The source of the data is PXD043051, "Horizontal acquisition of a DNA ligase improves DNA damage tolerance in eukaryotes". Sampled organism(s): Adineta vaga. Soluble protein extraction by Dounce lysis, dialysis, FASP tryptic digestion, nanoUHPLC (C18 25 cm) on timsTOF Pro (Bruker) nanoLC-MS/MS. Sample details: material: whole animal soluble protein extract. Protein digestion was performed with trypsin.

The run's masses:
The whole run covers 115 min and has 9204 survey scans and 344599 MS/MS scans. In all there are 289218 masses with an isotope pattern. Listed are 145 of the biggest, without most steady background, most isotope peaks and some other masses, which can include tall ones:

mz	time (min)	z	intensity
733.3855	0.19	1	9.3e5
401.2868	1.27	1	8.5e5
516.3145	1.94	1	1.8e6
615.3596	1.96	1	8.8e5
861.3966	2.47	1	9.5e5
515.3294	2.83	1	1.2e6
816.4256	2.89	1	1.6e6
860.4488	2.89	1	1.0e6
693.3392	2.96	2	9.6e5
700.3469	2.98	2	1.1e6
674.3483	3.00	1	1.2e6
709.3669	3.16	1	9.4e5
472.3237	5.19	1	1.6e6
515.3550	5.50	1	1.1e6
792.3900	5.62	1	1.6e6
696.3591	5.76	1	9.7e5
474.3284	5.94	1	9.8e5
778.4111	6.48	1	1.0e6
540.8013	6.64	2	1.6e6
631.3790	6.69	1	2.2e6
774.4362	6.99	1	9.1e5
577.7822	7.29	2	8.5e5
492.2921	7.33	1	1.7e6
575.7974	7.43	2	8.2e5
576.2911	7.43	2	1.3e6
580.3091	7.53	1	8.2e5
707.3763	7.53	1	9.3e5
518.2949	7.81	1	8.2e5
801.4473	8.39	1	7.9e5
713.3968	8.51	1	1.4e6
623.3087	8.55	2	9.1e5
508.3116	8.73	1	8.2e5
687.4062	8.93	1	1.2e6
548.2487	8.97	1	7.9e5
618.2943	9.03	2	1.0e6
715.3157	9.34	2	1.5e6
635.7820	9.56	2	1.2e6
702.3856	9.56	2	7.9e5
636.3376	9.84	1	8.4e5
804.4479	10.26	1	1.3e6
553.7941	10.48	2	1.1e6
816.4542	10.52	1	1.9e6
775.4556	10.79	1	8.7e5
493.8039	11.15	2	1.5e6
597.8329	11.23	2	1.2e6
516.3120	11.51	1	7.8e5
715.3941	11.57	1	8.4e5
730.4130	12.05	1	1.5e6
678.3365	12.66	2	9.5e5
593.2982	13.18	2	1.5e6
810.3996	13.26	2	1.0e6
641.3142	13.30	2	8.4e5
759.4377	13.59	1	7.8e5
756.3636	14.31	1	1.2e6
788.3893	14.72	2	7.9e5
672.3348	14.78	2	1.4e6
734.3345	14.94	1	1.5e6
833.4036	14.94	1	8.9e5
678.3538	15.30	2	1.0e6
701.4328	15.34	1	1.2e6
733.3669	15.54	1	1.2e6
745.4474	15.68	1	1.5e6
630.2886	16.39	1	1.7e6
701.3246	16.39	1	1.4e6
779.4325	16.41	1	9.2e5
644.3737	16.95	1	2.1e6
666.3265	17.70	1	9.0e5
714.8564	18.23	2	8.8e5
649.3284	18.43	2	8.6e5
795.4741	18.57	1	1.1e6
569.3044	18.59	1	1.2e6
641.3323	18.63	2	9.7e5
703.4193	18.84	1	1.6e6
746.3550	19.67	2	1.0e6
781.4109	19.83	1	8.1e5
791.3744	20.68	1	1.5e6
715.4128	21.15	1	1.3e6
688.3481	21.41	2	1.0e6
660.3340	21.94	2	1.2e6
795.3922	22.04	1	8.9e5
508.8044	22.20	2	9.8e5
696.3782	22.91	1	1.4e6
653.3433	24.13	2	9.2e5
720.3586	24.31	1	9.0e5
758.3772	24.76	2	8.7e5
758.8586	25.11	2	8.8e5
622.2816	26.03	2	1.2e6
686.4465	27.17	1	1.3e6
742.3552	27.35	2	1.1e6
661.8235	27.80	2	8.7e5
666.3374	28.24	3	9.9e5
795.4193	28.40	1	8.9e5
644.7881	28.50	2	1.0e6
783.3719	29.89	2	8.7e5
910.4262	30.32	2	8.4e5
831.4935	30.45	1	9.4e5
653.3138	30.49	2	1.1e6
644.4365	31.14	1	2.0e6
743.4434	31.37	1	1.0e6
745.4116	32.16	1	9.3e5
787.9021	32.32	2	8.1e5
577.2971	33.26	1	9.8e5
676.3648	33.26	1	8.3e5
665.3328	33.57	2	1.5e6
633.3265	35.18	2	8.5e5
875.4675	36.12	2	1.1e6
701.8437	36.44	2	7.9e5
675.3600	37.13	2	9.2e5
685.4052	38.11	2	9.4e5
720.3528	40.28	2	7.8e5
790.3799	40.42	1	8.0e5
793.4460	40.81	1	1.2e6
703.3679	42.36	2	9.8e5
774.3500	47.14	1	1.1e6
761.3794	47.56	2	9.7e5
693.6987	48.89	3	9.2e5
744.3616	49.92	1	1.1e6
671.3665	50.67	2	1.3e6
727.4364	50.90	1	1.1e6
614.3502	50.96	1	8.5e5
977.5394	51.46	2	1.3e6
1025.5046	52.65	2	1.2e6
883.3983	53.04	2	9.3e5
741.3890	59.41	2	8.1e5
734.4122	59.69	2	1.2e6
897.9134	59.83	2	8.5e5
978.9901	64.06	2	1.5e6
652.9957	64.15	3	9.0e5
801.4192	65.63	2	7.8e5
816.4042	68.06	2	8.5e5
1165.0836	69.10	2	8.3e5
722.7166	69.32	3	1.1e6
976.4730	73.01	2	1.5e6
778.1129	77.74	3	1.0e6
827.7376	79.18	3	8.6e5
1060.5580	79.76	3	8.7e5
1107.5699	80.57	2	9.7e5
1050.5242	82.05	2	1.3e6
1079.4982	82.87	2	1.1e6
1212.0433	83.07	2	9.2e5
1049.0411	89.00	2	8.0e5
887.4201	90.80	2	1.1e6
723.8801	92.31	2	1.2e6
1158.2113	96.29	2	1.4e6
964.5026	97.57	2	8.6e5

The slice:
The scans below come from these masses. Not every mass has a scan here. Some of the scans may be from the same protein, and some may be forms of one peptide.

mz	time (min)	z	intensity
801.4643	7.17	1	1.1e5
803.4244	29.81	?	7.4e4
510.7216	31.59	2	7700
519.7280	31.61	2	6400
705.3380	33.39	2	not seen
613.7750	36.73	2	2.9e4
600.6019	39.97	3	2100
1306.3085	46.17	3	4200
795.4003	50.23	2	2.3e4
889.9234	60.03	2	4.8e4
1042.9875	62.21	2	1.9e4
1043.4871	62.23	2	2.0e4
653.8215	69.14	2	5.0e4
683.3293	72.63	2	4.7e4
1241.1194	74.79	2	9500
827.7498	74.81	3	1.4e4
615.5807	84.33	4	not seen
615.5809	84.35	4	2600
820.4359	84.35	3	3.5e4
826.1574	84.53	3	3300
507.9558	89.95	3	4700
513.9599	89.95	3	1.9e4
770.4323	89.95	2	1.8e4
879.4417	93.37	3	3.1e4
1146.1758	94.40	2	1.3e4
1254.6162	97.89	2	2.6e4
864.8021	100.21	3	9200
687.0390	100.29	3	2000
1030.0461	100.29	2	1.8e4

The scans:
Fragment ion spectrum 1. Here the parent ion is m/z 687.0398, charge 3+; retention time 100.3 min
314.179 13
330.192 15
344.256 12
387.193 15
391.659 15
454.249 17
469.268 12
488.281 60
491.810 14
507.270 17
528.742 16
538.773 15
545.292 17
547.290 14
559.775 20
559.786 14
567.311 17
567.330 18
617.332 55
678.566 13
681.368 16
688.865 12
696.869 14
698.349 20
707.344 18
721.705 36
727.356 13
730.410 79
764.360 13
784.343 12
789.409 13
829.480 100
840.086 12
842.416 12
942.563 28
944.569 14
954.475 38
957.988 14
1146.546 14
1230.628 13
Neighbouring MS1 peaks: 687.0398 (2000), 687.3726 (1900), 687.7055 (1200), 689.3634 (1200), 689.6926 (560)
Best candidate: GPIWLC(cam)INYLVIEALER (prob. 99%)
Peak labels: y4 488.281, y5 617.332, y6 730.410, y7 829.480, y8 942.563, b4 454.249, b5 567.330, b6 727.356, b8 954.475, b10 1230.628, prec-NH3+++ 681.368

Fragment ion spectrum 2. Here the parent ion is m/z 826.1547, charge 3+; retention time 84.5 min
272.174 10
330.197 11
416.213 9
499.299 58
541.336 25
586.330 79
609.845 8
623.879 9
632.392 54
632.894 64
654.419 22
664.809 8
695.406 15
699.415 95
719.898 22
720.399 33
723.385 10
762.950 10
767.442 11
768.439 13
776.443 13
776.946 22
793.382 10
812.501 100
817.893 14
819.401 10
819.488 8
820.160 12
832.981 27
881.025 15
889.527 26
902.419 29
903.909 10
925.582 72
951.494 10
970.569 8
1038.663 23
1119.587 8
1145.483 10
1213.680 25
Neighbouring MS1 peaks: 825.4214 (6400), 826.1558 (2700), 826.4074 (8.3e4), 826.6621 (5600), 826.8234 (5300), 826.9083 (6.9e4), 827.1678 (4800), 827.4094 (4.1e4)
Best candidate: GKEVILSAGTIGSPQLLLLSGIGPR (prob. 90%)
Peak labels: y2 272.174, y5 499.299, y6 586.330, y7 699.415, y8 812.501, y9 925.582, y10 1038.663, y12++ 632.392, b13 1213.680, b15++ 719.898, b16++ 776.443, b17++ 832.981, b18++ 889.527, y12-NH3++ 623.879, b16-H2O++ 767.442, y12++ isotope 632.894, b15++ isotope 720.399, b16++ isotope 776.946

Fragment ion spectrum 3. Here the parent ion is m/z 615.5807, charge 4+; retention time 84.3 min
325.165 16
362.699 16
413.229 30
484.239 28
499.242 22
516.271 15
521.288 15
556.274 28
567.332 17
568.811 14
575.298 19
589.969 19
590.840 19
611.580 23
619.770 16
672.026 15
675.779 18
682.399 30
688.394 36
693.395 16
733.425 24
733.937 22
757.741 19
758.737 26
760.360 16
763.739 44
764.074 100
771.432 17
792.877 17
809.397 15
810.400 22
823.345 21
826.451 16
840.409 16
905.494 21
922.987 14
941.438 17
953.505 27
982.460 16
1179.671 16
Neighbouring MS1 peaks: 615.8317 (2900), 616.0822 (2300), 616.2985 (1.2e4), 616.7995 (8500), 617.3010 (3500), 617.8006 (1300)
Best candidate: GLGASHQTGWTALIIQHIEDIAK (prob. 90%)
Peak labels: y5 575.298, y6 688.394, y7++ 413.229, y8 953.505, y10 1179.671, y12++ 682.399, y21+++ 763.739, b9 809.397, b19+++ 672.026, y21+++ isotope 764.074

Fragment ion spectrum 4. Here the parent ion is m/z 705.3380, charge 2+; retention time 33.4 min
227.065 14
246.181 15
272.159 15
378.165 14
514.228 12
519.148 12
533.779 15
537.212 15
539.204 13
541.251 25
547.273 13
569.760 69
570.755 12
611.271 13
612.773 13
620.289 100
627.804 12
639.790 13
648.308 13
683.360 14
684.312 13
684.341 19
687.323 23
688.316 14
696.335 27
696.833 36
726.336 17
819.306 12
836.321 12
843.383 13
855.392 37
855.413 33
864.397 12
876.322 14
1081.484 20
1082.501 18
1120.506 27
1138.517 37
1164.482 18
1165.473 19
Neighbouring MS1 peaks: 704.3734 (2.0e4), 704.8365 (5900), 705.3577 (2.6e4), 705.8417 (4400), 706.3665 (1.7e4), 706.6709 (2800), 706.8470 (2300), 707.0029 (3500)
Best candidate: GLTGPEGNHGEDVK (prob. 99%)
Peak labels: y2 246.181, y5 547.273, y6 684.341, y8 855.392, y10 1081.484, y10++ 541.251, y11 1138.517, y11++ 569.760, y12++ 620.289, b3 272.159, b8 726.336, b12 1164.482, y11-H2O 1120.506, y12-H2O++ 611.271, prec-H2O++ 696.335, prec-NH3++ 696.833

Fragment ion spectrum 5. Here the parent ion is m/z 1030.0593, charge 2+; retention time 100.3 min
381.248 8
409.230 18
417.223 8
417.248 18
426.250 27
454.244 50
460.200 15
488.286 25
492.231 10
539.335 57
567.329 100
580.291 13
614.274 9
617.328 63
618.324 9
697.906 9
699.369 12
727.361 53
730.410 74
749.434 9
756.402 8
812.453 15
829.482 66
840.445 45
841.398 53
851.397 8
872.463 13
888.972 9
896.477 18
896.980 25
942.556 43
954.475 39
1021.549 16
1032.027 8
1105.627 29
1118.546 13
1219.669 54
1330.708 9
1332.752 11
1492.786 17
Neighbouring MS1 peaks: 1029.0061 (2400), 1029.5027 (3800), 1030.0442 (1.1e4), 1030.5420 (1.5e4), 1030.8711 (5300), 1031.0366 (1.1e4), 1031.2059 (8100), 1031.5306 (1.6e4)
Same neutral mass as scan 1, at another charge and at about the same time. The peaks in common include scan 1's b4, b5, b6, y4, y5, y6, y7 and y8.
Best candidate: GPIWLC(cam)INYLVIEALER (prob. 99%)
Peak labels: y3 417.248, y4 488.286, y5 617.328, y6 730.410, y7 829.482, y8 942.556, y9 1105.627, y10 1219.669, y11 1332.752, y12 1492.786, y14++ 896.477, b4 454.244, b5 567.329, b6 727.361, b7 840.445, y7-NH3 812.453, a4 426.250, a5 539.335, a6 699.369, prec-NH3++ 1021.549, int. WLC(cam) 460.200, y14++ isotope 896.980

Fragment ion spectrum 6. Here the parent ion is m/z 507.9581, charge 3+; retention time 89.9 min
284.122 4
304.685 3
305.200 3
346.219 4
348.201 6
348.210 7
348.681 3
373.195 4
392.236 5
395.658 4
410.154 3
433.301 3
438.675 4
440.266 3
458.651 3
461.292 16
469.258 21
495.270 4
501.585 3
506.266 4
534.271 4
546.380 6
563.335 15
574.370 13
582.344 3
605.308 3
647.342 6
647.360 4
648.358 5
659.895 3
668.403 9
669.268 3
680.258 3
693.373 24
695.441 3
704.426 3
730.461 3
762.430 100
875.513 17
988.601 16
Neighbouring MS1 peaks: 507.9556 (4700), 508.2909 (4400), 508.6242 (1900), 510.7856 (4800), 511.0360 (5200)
Best candidate: DAPLHLIPT(-h2o)LFFR (prob. 45%); else DAPLHIIPT(-h2o)LFFR (prob. 45%)
These differ only by I and L, which have the same mass.
Peak labels for the leading candidate: y3 469.258, y4 582.344, y6 762.430, y7 875.513, y8 988.601, y9++ 563.335, y11++ 668.403, b3 284.122, b5 534.271, b6 647.360, y5-NH3 648.358, y11-NH3++ 659.895, int. PLHL 461.292, int. PLHLI 574.370

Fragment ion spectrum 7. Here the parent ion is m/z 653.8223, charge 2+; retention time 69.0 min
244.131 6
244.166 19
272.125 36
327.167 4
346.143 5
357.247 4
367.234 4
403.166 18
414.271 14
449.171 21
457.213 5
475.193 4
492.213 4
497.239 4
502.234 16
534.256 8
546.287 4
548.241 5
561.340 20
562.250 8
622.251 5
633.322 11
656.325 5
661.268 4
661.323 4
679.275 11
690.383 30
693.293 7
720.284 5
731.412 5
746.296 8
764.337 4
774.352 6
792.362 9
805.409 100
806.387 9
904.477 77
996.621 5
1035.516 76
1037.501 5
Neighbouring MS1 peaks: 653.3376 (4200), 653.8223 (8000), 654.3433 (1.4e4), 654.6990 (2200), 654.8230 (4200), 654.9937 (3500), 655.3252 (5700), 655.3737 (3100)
Best candidate: DGVMVDEFGLPK (prob. 99%)
Peak labels: y2 244.166, y3 357.247, y4 414.271, y5 561.340, y6 690.383, y7 805.409, y8 904.477, y9 1035.516, b3 272.125, b4 403.166, b5 502.234, b7 746.296, a3 244.131, int. MVD 346.143

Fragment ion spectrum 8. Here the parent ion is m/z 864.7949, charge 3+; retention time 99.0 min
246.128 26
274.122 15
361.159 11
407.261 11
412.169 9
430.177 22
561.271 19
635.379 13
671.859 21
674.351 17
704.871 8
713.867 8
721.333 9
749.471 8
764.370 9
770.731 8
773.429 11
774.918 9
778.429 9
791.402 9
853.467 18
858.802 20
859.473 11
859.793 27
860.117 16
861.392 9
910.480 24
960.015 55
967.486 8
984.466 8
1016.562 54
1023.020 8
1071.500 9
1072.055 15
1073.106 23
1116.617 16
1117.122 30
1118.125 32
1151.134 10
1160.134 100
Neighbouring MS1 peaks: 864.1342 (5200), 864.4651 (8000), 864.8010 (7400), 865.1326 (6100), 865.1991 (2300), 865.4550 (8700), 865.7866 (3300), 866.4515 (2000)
Best candidate: C(cam)ISSLLVDRPNDPITYLIDFLK (prob. 90%)
Peak labels: y3 407.261, y5 635.379, y13++ 774.918, y15++ 910.480, y16++ 960.015, y17++ 1016.562, y18++ 1073.106, y19++ 1116.617, y20++ 1160.134, b2 274.122, b3 361.159, b5 561.271, b6 674.351, b7 773.429, y20-H2O++ 1151.134, b4-H2O 430.177, a2 246.128, prec-H2O+++ 858.802, y19++ isotope 1117.122

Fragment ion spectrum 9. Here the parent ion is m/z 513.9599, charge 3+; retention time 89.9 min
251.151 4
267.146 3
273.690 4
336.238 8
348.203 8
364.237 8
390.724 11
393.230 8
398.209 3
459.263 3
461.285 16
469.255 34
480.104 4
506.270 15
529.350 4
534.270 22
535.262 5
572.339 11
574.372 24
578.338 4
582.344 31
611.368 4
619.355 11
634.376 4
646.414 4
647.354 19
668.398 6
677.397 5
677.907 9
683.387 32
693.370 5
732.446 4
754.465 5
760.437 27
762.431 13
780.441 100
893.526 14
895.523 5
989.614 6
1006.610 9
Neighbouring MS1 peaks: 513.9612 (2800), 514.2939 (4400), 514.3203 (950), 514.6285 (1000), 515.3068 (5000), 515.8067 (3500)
Best candidate: DAPLHLIPTLFFR (prob. 50%); else DAPLHIIPTLFFR (prob. 50%)
These differ only by I and L, which have the same mass.
Peak labels for the leading candidate: y3 469.255, y4 582.344, y5 683.387, y6 780.441, y6++ 390.724, y7 893.526, y8 1006.610, y9++ 572.339, b5 534.270, b6 647.354, b7 760.437, y6-H2O 762.431, y11-H2O++ 668.398, a5 506.270, a6 619.355, a7 732.446, int. LH 251.151, int. PLH 348.203, int. LHL 364.237, int. PTLF 459.263, int. PLHL 461.285, int. PLHLI 574.372

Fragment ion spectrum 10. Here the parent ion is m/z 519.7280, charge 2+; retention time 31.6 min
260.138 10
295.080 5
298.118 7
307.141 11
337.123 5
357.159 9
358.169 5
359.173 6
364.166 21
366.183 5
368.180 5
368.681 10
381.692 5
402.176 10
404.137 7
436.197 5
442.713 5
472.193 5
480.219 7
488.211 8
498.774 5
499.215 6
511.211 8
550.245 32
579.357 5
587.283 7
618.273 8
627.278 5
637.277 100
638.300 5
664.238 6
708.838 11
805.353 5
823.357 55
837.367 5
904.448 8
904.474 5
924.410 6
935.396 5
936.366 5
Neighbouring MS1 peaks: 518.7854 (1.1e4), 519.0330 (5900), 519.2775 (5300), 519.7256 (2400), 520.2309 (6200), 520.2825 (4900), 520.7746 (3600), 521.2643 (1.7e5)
Best candidate: NTWSWGC(cam)K (prob. 99%)
Peak labels: y2 307.141, y3 364.166, y4 550.245, y5 637.277, y6 823.357, y7 924.410, b3 402.176, y6-H2O 805.353, prec-NH3++ 511.211, int. WGC(cam) 404.137

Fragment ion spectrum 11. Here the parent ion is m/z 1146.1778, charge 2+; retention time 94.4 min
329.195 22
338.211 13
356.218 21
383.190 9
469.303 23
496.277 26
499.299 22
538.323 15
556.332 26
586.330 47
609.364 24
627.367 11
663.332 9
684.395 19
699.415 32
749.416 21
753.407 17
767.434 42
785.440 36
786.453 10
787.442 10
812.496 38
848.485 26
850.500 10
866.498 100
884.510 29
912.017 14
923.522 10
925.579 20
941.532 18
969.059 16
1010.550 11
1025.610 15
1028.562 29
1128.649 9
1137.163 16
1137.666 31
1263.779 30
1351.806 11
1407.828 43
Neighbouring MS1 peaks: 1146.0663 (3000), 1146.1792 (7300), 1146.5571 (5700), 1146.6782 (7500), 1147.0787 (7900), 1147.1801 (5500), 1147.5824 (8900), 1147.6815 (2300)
Against scan 2, the neutral mass is about 185.10 Da lighter. The peaks in common include scan 2's y5, y6, y7, y8 and y9. Shifted by that mass: that scan's b13 to 1028.562 (b11 here).
Best candidate: EVILSAGTIGSPQLLLLSGIGPR (prob. 90%)
Peak labels: y3 329.195, y5 499.299, y6 586.330, y7 699.415, y8 812.496, y9 925.579, y12 1263.779, y14 1407.828, b9 884.510, b10 941.532, b11 1028.562, b8-H2O 753.407, b9-H2O 866.498, b10-H2O 923.522, b11-H2O 1010.550, prec-H2O++ 1137.163, prec-NH3++ 1137.666

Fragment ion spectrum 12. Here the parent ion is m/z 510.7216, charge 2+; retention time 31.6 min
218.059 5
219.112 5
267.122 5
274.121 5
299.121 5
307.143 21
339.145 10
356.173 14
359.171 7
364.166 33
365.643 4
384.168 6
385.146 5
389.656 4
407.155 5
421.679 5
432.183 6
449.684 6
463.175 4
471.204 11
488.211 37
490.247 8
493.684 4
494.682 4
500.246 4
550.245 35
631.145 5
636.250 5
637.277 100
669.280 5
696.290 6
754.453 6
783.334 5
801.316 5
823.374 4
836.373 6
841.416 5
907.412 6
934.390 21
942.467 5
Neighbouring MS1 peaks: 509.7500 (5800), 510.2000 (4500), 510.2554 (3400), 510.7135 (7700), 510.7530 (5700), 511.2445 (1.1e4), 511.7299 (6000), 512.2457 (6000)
Compared with scan 10, the neutral mass is about 18.01 Da lighter. The peaks in common include that scan's y2, y3, y4 and y5. Moved by the same mass: that scan's b3 to 384.168.
Best candidate: NT(-h2o)WSWGC(cam)K (prob. 85%)
Peak labels: y2 307.143, y3 364.166, y4 550.245, y5 637.277, b3 384.168, b4 471.204, b6-H2O 696.290, a3 356.173, int. GC(cam) 218.059, int. WS 274.121

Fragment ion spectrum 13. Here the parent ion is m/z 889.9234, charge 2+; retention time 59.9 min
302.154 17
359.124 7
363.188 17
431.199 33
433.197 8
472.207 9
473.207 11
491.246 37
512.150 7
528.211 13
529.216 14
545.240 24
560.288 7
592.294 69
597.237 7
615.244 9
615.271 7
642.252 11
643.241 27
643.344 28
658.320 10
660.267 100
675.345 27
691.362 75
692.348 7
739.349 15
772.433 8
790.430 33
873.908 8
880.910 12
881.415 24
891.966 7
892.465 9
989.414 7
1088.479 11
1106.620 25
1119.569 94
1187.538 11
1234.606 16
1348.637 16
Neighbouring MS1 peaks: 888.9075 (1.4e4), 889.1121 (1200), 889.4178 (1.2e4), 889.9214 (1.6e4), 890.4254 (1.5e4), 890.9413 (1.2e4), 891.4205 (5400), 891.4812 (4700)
Best candidate: MGLENDPMTVVTQDTK (prob. 99%)
Peak labels: y3 363.188, y4 491.246, y5 592.294, y6 691.362, y7 790.430, y10 1119.569, y10++ 560.288, y11 1234.606, y12 1348.637, y13++ 739.349, b3 302.154, b4 431.199, b5 545.240, b6 660.267, b9 989.414, b10 1088.479, b11 1187.538, y7-H2O 772.433, b5-NH3 528.211, b6-H2O 642.252, b6-NH3 643.241, prec-H2O++ 880.910, prec-NH3++ 881.415, int. LEND 472.207

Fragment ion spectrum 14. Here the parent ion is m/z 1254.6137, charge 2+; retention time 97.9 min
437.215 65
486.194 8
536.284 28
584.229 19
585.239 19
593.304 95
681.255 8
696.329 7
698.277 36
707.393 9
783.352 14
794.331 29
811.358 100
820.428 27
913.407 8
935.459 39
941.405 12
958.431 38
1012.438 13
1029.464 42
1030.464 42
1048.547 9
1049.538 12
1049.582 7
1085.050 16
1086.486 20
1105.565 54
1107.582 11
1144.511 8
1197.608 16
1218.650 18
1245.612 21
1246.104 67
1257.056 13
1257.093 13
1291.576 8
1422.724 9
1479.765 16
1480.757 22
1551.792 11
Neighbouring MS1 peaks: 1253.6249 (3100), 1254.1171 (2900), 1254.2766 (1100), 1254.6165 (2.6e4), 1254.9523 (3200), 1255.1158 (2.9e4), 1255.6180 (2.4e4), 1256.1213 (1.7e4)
Best candidate: not identified

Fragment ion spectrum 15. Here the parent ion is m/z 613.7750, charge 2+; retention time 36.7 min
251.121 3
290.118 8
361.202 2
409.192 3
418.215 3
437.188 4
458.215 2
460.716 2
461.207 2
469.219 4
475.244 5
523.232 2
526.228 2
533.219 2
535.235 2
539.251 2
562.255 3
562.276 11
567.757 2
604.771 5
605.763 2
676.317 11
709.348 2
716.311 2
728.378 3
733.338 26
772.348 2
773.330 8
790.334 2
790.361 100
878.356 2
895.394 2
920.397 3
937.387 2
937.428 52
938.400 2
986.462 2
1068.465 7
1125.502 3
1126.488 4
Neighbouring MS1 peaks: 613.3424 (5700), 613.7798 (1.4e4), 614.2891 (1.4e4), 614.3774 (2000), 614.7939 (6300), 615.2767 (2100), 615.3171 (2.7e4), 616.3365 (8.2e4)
Best candidate: TGMFGGNSNWR (prob. 99%)
Peak labels: y2 361.202, y3 475.244, y4 562.276, y5 676.317, y6 733.338, y7 790.361, y8 937.428, y8++ 469.219, y9 1068.465, y10 1125.502, b3 290.118, b4 437.188, y3-NH3 458.215, y6-NH3 716.311, y7-H2O 772.348, y7-NH3 773.330, y8-NH3 920.397, y9-NH3++ 526.228, b6-H2O 533.219, a4 409.192, prec-H2O++ 604.771

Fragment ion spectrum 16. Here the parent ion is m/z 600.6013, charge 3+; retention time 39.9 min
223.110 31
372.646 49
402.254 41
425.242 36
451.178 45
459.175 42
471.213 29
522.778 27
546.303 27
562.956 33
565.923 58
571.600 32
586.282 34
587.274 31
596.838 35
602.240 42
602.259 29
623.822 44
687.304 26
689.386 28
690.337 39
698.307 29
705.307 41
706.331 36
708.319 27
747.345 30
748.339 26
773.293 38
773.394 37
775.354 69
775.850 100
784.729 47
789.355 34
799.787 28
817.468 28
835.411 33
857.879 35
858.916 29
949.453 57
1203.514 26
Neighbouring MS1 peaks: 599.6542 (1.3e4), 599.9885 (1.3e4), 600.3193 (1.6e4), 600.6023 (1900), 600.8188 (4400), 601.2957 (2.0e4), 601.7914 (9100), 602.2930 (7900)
Best candidate: SYGDDWKIEC(cam)PTGSGK (prob. 60%)
Peak labels: y7 706.331, y14++ 775.354, a2 223.110, y14++ isotope 775.850

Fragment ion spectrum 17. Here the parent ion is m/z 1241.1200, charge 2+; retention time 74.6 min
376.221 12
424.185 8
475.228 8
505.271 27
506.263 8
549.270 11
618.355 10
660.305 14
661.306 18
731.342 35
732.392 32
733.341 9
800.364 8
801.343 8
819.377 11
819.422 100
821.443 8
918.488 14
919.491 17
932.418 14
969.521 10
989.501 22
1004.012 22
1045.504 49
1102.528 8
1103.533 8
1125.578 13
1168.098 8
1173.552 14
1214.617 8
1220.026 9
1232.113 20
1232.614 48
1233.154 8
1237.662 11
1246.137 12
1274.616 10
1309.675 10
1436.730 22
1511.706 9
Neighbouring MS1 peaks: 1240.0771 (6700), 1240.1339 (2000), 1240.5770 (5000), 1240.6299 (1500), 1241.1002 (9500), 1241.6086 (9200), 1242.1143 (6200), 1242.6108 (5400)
Best candidate: MTLEGQASNIGATAFAVSNIETQK (prob. 99%)
Peak labels: y3 376.221, y4 505.271, y5 618.355, y6 732.392, y7 819.422, y8 918.488, y14 1436.730, y20++ 1004.012, b4 475.228, b6 660.305, b7 731.342, b9 932.418, b10 1045.504, b11 1102.528, b12 1173.552, b13 1274.616, b8-H2O 800.364, b8-NH3 801.343, prec-H2O++ 1232.113, prec-NH3++ 1232.614, b11 isotope 1103.533

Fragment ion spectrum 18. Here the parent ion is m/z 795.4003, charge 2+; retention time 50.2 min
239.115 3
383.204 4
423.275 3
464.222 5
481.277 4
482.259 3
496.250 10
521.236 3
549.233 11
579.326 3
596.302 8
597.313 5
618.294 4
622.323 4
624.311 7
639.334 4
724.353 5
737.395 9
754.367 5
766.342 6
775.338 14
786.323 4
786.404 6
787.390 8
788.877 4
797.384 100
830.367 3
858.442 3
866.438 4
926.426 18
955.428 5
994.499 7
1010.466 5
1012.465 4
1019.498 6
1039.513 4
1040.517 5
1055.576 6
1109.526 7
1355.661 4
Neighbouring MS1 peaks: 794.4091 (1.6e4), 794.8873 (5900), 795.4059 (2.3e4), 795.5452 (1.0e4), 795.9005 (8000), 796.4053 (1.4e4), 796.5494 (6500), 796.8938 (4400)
Best candidate: QIAS(-h2o)VDQELQAYSR (prob. 30%); else QIASVD(-h2o)QELQAYSR (prob. 5%)
The fragments leave the site open.
Peak labels for the leading candidate: y4 496.250, y5 624.311, y6 737.395, y7 866.438, y8 994.499, y9 1109.526, b5 481.277, b6 596.302, b7 724.353, prec-H2O++ 786.404

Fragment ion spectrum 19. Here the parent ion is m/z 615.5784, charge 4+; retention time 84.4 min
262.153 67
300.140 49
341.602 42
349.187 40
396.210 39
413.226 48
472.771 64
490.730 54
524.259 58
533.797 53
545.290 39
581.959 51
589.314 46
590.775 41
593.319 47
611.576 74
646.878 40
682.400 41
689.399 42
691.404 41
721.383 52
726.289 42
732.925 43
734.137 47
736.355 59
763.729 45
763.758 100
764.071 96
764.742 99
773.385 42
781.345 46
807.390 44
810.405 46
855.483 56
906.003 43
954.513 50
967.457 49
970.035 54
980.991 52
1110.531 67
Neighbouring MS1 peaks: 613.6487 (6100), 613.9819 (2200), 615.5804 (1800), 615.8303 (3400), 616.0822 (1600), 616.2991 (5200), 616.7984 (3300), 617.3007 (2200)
The same precursor as scan 3 and at about the same time. The peaks in common include that scan's y7++, y12++ and y21+++.
Best candidate: GLGASHQTGWTALIIQHIEDIAK (prob. 90%)
Peak labels: y7++ 413.226, y9++ 533.797, y11++ 646.878, y12++ 682.400, y13++ 732.925, y21+++ 763.729

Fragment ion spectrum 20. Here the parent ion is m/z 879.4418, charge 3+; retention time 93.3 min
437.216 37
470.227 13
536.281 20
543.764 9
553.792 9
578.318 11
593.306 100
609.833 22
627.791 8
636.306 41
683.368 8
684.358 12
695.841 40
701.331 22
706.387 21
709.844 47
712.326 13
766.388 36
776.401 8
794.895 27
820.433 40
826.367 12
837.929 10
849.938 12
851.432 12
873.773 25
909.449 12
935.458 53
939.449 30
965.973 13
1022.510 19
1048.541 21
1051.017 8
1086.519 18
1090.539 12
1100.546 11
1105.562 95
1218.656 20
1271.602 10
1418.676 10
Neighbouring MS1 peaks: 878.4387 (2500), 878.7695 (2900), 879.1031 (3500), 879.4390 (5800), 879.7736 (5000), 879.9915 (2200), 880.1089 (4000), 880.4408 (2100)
Best candidate: no confident match

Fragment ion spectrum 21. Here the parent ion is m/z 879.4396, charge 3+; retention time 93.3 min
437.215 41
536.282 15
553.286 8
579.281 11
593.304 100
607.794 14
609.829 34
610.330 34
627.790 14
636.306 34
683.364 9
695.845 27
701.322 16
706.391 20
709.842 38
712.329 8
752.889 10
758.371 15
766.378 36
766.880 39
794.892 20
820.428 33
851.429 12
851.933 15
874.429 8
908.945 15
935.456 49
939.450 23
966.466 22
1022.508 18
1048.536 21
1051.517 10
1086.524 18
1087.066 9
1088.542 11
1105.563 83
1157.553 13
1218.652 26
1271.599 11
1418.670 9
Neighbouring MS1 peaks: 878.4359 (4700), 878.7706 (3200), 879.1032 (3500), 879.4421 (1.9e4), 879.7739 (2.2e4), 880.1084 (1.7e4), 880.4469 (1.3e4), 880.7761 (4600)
Best candidate: not identified

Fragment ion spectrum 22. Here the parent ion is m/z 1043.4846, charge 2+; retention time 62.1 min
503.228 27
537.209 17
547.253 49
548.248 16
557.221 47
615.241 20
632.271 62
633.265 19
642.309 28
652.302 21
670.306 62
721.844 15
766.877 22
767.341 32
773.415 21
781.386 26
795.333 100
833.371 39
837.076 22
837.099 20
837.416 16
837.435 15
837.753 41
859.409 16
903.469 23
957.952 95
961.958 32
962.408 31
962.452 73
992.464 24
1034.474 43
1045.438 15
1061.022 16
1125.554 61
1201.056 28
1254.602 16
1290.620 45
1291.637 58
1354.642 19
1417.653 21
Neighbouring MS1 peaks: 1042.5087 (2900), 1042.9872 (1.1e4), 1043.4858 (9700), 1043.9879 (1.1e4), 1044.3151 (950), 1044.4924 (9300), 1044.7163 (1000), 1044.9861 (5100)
Best candidate: YPQNEYPYQQ(deam)LIEENR isolated at M+1 (prob. 40%); else YPQNEYPYQ(deam)QLIEENR isolated at M+1 (prob. 25%)
Peak labels for the leading candidate: y4 547.253, y6 773.415, y10 1290.620, b4 503.228, b5 632.271, b6 795.333, b5-NH3 615.241, a6 767.341, prec-NH3++ 1034.474

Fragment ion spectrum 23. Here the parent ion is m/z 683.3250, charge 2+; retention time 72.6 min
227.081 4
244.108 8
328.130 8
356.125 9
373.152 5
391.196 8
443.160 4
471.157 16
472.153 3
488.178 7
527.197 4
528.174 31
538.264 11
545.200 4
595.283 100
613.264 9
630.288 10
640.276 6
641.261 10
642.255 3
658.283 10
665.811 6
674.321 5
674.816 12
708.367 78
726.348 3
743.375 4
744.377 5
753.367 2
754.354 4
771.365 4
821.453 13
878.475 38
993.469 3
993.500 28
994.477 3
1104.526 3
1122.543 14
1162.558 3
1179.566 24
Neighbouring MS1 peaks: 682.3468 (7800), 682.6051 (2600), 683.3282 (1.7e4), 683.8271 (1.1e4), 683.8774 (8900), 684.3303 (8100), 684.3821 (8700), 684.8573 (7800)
Best candidate: WGEDGLLGFTDR (prob. 99%)
Peak labels: y3 391.196, y4 538.264, y5 595.283, y6 708.367, y7 821.453, y8 878.475, y9 993.500, y10 1122.543, y11 1179.566, b2 244.108, b3 373.152, b4 488.178, b5 545.200, b6 658.283, b7 771.365, y10-H2O 1104.526, b6-H2O 640.276, a6 630.288, a7 743.375, prec-H2O++ 674.321, prec-NH3++ 674.816

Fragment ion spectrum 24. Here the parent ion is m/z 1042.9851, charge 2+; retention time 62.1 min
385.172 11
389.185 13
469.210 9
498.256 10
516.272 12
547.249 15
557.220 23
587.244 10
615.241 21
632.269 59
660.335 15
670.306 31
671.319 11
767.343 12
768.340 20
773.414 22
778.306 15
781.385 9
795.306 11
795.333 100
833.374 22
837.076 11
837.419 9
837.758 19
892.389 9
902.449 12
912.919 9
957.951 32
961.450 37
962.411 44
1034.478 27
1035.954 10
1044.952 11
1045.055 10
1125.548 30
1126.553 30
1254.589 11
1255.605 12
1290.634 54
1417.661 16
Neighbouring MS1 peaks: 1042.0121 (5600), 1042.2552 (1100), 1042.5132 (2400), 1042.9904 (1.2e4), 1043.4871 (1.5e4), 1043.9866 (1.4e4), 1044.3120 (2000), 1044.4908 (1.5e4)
Best candidate: YPQNEYPYQQ(deam)LIEENR (prob. 95%)
Peak labels: y4 547.249, y5 660.335, y6 773.414, y7 902.449, y10 1290.634, y14++ 912.919, y15++ 961.450, b3 389.185, b5 632.269, b6 795.333, b7 892.389, b5-NH3 615.241, b6-NH3 778.306, a6 767.343, prec-NH3++ 1034.478

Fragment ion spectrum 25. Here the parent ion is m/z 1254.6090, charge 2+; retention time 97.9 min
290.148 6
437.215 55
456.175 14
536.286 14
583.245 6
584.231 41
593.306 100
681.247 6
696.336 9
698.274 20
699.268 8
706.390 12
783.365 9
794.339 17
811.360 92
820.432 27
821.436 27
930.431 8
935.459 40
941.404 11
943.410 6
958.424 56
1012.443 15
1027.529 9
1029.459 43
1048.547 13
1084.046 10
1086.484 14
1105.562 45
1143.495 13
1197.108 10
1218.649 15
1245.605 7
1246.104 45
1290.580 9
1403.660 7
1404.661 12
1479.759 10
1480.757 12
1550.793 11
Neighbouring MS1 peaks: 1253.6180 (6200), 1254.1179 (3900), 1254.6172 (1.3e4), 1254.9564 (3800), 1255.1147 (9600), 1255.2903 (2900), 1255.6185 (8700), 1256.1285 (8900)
Best candidate: none found

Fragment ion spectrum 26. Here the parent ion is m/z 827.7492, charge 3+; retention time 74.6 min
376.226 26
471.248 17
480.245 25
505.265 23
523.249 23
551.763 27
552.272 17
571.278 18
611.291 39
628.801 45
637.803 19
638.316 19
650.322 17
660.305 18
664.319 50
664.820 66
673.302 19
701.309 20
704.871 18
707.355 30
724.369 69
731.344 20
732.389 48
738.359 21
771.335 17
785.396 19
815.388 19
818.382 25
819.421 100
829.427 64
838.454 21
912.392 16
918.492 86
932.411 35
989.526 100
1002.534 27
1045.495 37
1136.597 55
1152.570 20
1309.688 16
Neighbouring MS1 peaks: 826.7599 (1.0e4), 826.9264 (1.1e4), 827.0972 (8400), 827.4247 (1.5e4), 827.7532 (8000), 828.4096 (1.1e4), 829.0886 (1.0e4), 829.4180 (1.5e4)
Same neutral mass as scan 17, at another charge and at about the same time. Shared peaks include scan 17's b7, b9, b10, y3, y4, y6, y7 and y8.
Best candidate: MTLEGQASNIGATAFAVSNIETQK (prob. 99%)
Peak labels: y3 376.226, y4 505.265, y6 732.389, y7 819.421, y8 918.492, y9 989.526, y10 1136.597, b6 660.305, b7 731.344, b8 818.382, b9 932.411, b10 1045.495

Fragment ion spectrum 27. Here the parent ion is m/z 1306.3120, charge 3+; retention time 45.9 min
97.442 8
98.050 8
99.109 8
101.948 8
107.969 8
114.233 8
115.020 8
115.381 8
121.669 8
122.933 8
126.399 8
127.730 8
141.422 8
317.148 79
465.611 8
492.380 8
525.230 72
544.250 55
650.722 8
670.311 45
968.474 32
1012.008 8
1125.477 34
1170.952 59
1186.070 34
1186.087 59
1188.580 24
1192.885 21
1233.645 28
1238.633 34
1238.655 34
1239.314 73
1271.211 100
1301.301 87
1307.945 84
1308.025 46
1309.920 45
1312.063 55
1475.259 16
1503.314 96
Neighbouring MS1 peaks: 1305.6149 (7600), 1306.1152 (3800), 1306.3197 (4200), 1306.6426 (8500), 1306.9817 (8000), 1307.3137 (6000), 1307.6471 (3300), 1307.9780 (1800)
Best candidate: no peptide assigned

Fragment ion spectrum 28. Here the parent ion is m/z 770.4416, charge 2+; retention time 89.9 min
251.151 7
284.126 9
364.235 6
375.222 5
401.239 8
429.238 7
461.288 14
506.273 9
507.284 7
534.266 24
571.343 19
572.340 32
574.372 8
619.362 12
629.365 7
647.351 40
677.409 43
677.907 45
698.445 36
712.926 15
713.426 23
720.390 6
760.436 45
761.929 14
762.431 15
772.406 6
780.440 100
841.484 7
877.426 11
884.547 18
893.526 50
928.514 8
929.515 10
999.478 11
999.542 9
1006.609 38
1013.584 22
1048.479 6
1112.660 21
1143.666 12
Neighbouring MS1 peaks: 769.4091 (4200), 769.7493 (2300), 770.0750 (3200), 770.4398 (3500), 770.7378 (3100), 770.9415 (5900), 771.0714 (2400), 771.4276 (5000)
Best candidate: DAPLHLIPTLFFR (prob. 50%); else DAPLHIIPTLFFR (prob. 50%)
These differ only by I and L, which have the same mass.
Peak labels for the leading candidate: y6 780.440, y7 893.526, y8 1006.609, y9 1143.666, y9++ 572.340, y11++ 677.409, y12++ 712.926, b3 284.126, b5 534.266, b6 647.351, b7 760.436, y6-H2O 762.431, a5 506.273, a6 619.362, prec-NH3++ 761.929, int. LH 251.151, int. LHL 364.235, int. PLHL 461.288, int. PLHLI 574.372, y11++ isotope 677.907, y12++ isotope 713.426

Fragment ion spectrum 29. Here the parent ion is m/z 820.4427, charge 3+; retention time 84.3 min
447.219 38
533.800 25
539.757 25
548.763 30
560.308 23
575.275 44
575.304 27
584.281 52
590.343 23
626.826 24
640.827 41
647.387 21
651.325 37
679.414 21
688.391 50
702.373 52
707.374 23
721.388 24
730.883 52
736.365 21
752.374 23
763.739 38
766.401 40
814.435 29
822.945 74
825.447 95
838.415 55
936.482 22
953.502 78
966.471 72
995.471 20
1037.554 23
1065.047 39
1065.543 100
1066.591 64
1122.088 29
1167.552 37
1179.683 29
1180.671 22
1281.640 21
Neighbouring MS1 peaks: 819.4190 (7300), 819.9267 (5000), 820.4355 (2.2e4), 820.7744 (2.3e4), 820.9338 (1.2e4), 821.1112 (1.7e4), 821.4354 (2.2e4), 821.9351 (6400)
Same neutral mass as scan 3, at another charge and at about the same time. Shared peaks include scan 3's y5, y6, y8, y10 and y21+++.
Best candidate: GLGASHQTGWTALIIQHIEDIAK (prob. 99%)
Peak labels: y5 575.304, y6 688.391, y7 825.447, y8 953.502, y9 1066.591, y9++ 533.800, y10 1179.683, y10++ 590.343, y18++ 1037.554, y21+++ 763.739, b7 651.325, b8 752.374, b10 995.471, b11++ 548.763, b12 1167.552, b12++ 584.281, b13++ 640.827, b20++ 1065.047, y8-NH3 936.482, b11-H2O++ 539.757, b12-H2O++ 575.275, prec-H2O+++ 814.435

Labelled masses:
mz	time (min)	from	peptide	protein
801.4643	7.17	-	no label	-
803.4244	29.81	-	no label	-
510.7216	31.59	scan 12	NT(-h2o)WSWGC(cam)K	Mannosylglycerate hydrolase MGH1-like glycoside hydrolase domain-containing protein (A0A814T6Y4)
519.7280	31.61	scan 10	NTWSWGC(cam)K	Mannosylglycerate hydrolase MGH1-like glycoside hydrolase domain-containing protein (A0A814T6Y4)
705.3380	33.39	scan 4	GLTGPEGNHGEDVK	Mannosylglycerate hydrolase MGH1-like glycoside hydrolase domain-containing protein (A0A814T6Y4)
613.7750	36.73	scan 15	TGMFGGNSNWR	Mannosylglycerate hydrolase MGH1-like glycoside hydrolase domain-containing protein (A0A814T6Y4)
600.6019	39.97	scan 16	SYGDDWKIEC(cam)PTGSGK (uncertain)	Mannosylglycerate hydrolase MGH1-like glycoside hydrolase domain-containing protein (A0A814T6Y4), if the peptide is right
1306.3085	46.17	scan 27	no label	-
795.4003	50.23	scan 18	QIAS(-h2o)VDQELQAYSR (only a guess)	Charged multivesicular body protein 5 (A0A815NAS6), if the peptide is right
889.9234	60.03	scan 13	MGLENDPMTVVTQDTK	Glucose-methanol-choline oxidoreductase N-terminal domain-containing protein (A0A815NF59)
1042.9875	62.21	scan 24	YPQNEYPYQQ(deam)LIEENR	Mannosylglycerate hydrolase MGH1-like glycoside hydrolase domain-containing protein (A0A814T6Y4)
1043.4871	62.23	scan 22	YPQNEYPYQQ(deam)LIEENR isolated at M+1 (only a guess)	Mannosylglycerate hydrolase MGH1-like glycoside hydrolase domain-containing protein (A0A814T6Y4), if the peptide is right
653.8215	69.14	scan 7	DGVMVDEFGLPK	Charged multivesicular body protein 5 (A0A815NAS6)
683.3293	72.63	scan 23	WGEDGLLGFTDR	Mannosylglycerate hydrolase MGH1-like glycoside hydrolase domain-containing protein (A0A814T6Y4)
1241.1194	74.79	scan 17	MTLEGQASNIGATAFAVSNIETQK	Charged multivesicular body protein 5 (A0A815NAS6)
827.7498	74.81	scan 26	MTLEGQASNIGATAFAVSNIETQK	Charged multivesicular body protein 5 (A0A815NAS6)
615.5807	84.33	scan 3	GLGASHQTGWTALIIQHIEDIAK	Mannosylglycerate hydrolase MGH1-like glycoside hydrolase domain-containing protein (A0A814T6Y4)
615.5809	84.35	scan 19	GLGASHQTGWTALIIQHIEDIAK	Mannosylglycerate hydrolase MGH1-like glycoside hydrolase domain-containing protein (A0A814T6Y4)
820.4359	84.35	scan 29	GLGASHQTGWTALIIQHIEDIAK	Mannosylglycerate hydrolase MGH1-like glycoside hydrolase domain-containing protein (A0A814T6Y4)
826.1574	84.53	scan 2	GKEVILSAGTIGSPQLLLLSGIGPR	Glucose-methanol-choline oxidoreductase N-terminal domain-containing protein (A0A815NF59)
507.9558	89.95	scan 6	DAPLHLIPT(-h2o)LFFR (I or L uncertain)	Mannosylglycerate hydrolase MGH1-like glycoside hydrolase domain-containing protein (A0A814T6Y4)
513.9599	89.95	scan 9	DAPLHLIPTLFFR (I or L uncertain)	Mannosylglycerate hydrolase MGH1-like glycoside hydrolase domain-containing protein (A0A814T6Y4)
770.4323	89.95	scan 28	DAPLHLIPTLFFR (I or L uncertain)	Mannosylglycerate hydrolase MGH1-like glycoside hydrolase domain-containing protein (A0A814T6Y4)
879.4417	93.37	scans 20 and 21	no label	-
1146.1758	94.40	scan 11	EVILSAGTIGSPQLLLLSGIGPR	Glucose-methanol-choline oxidoreductase N-terminal domain-containing protein (A0A815NF59)
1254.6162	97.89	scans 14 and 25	no label	-
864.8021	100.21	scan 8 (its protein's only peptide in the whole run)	C(cam)ISSLLVDRPNDPITYLIDFLK	Adenylate kinase 8 (A0A818IE06) (rests on one peptide)
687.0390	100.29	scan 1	GPIWLC(cam)INYLVIEALER	Mannosylglycerate hydrolase MGH1-like glycoside hydrolase domain-containing protein (A0A814T6Y4)
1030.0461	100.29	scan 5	GPIWLC(cam)INYLVIEALER	Mannosylglycerate hydrolase MGH1-like glycoside hydrolase domain-containing protein (A0A814T6Y4)

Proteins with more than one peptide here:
- Scans 1, 3, 4, 5, 6, 9, 10, 12, 15, 19, 23, 24, 28 and 29: 8 peptides of Mannosylglycerate hydrolase MGH1-like glycoside hydrolase domain-containing protein (JYZ213_LOCUS24473, A0A814T6Y4, Adineta steineri). These scans cover residues 63-74, 98-111, 132-147, 197-217, 815-842 and 920-942 of its 946 residues. Scans 16 and 22 may belong here too.
- Scans 2, 11 and 13: 3 peptides of Glucose-methanol-choline oxidoreductase N-terminal domain-containing protein (EDS130_LOCUS38339, A0A815NF59, Adineta ricciae). These scans cover residues 292-316 and 538-553 of its 595 residues.
- Scans 7, 17 and 26: 2 peptides of Charged multivesicular body protein 5 (EDS130_LOCUS38397, A0A815NAS6, Adineta ricciae). These scans cover residues 76-99 and 205-216 of its 224 residues. Scan 18 may belong here too.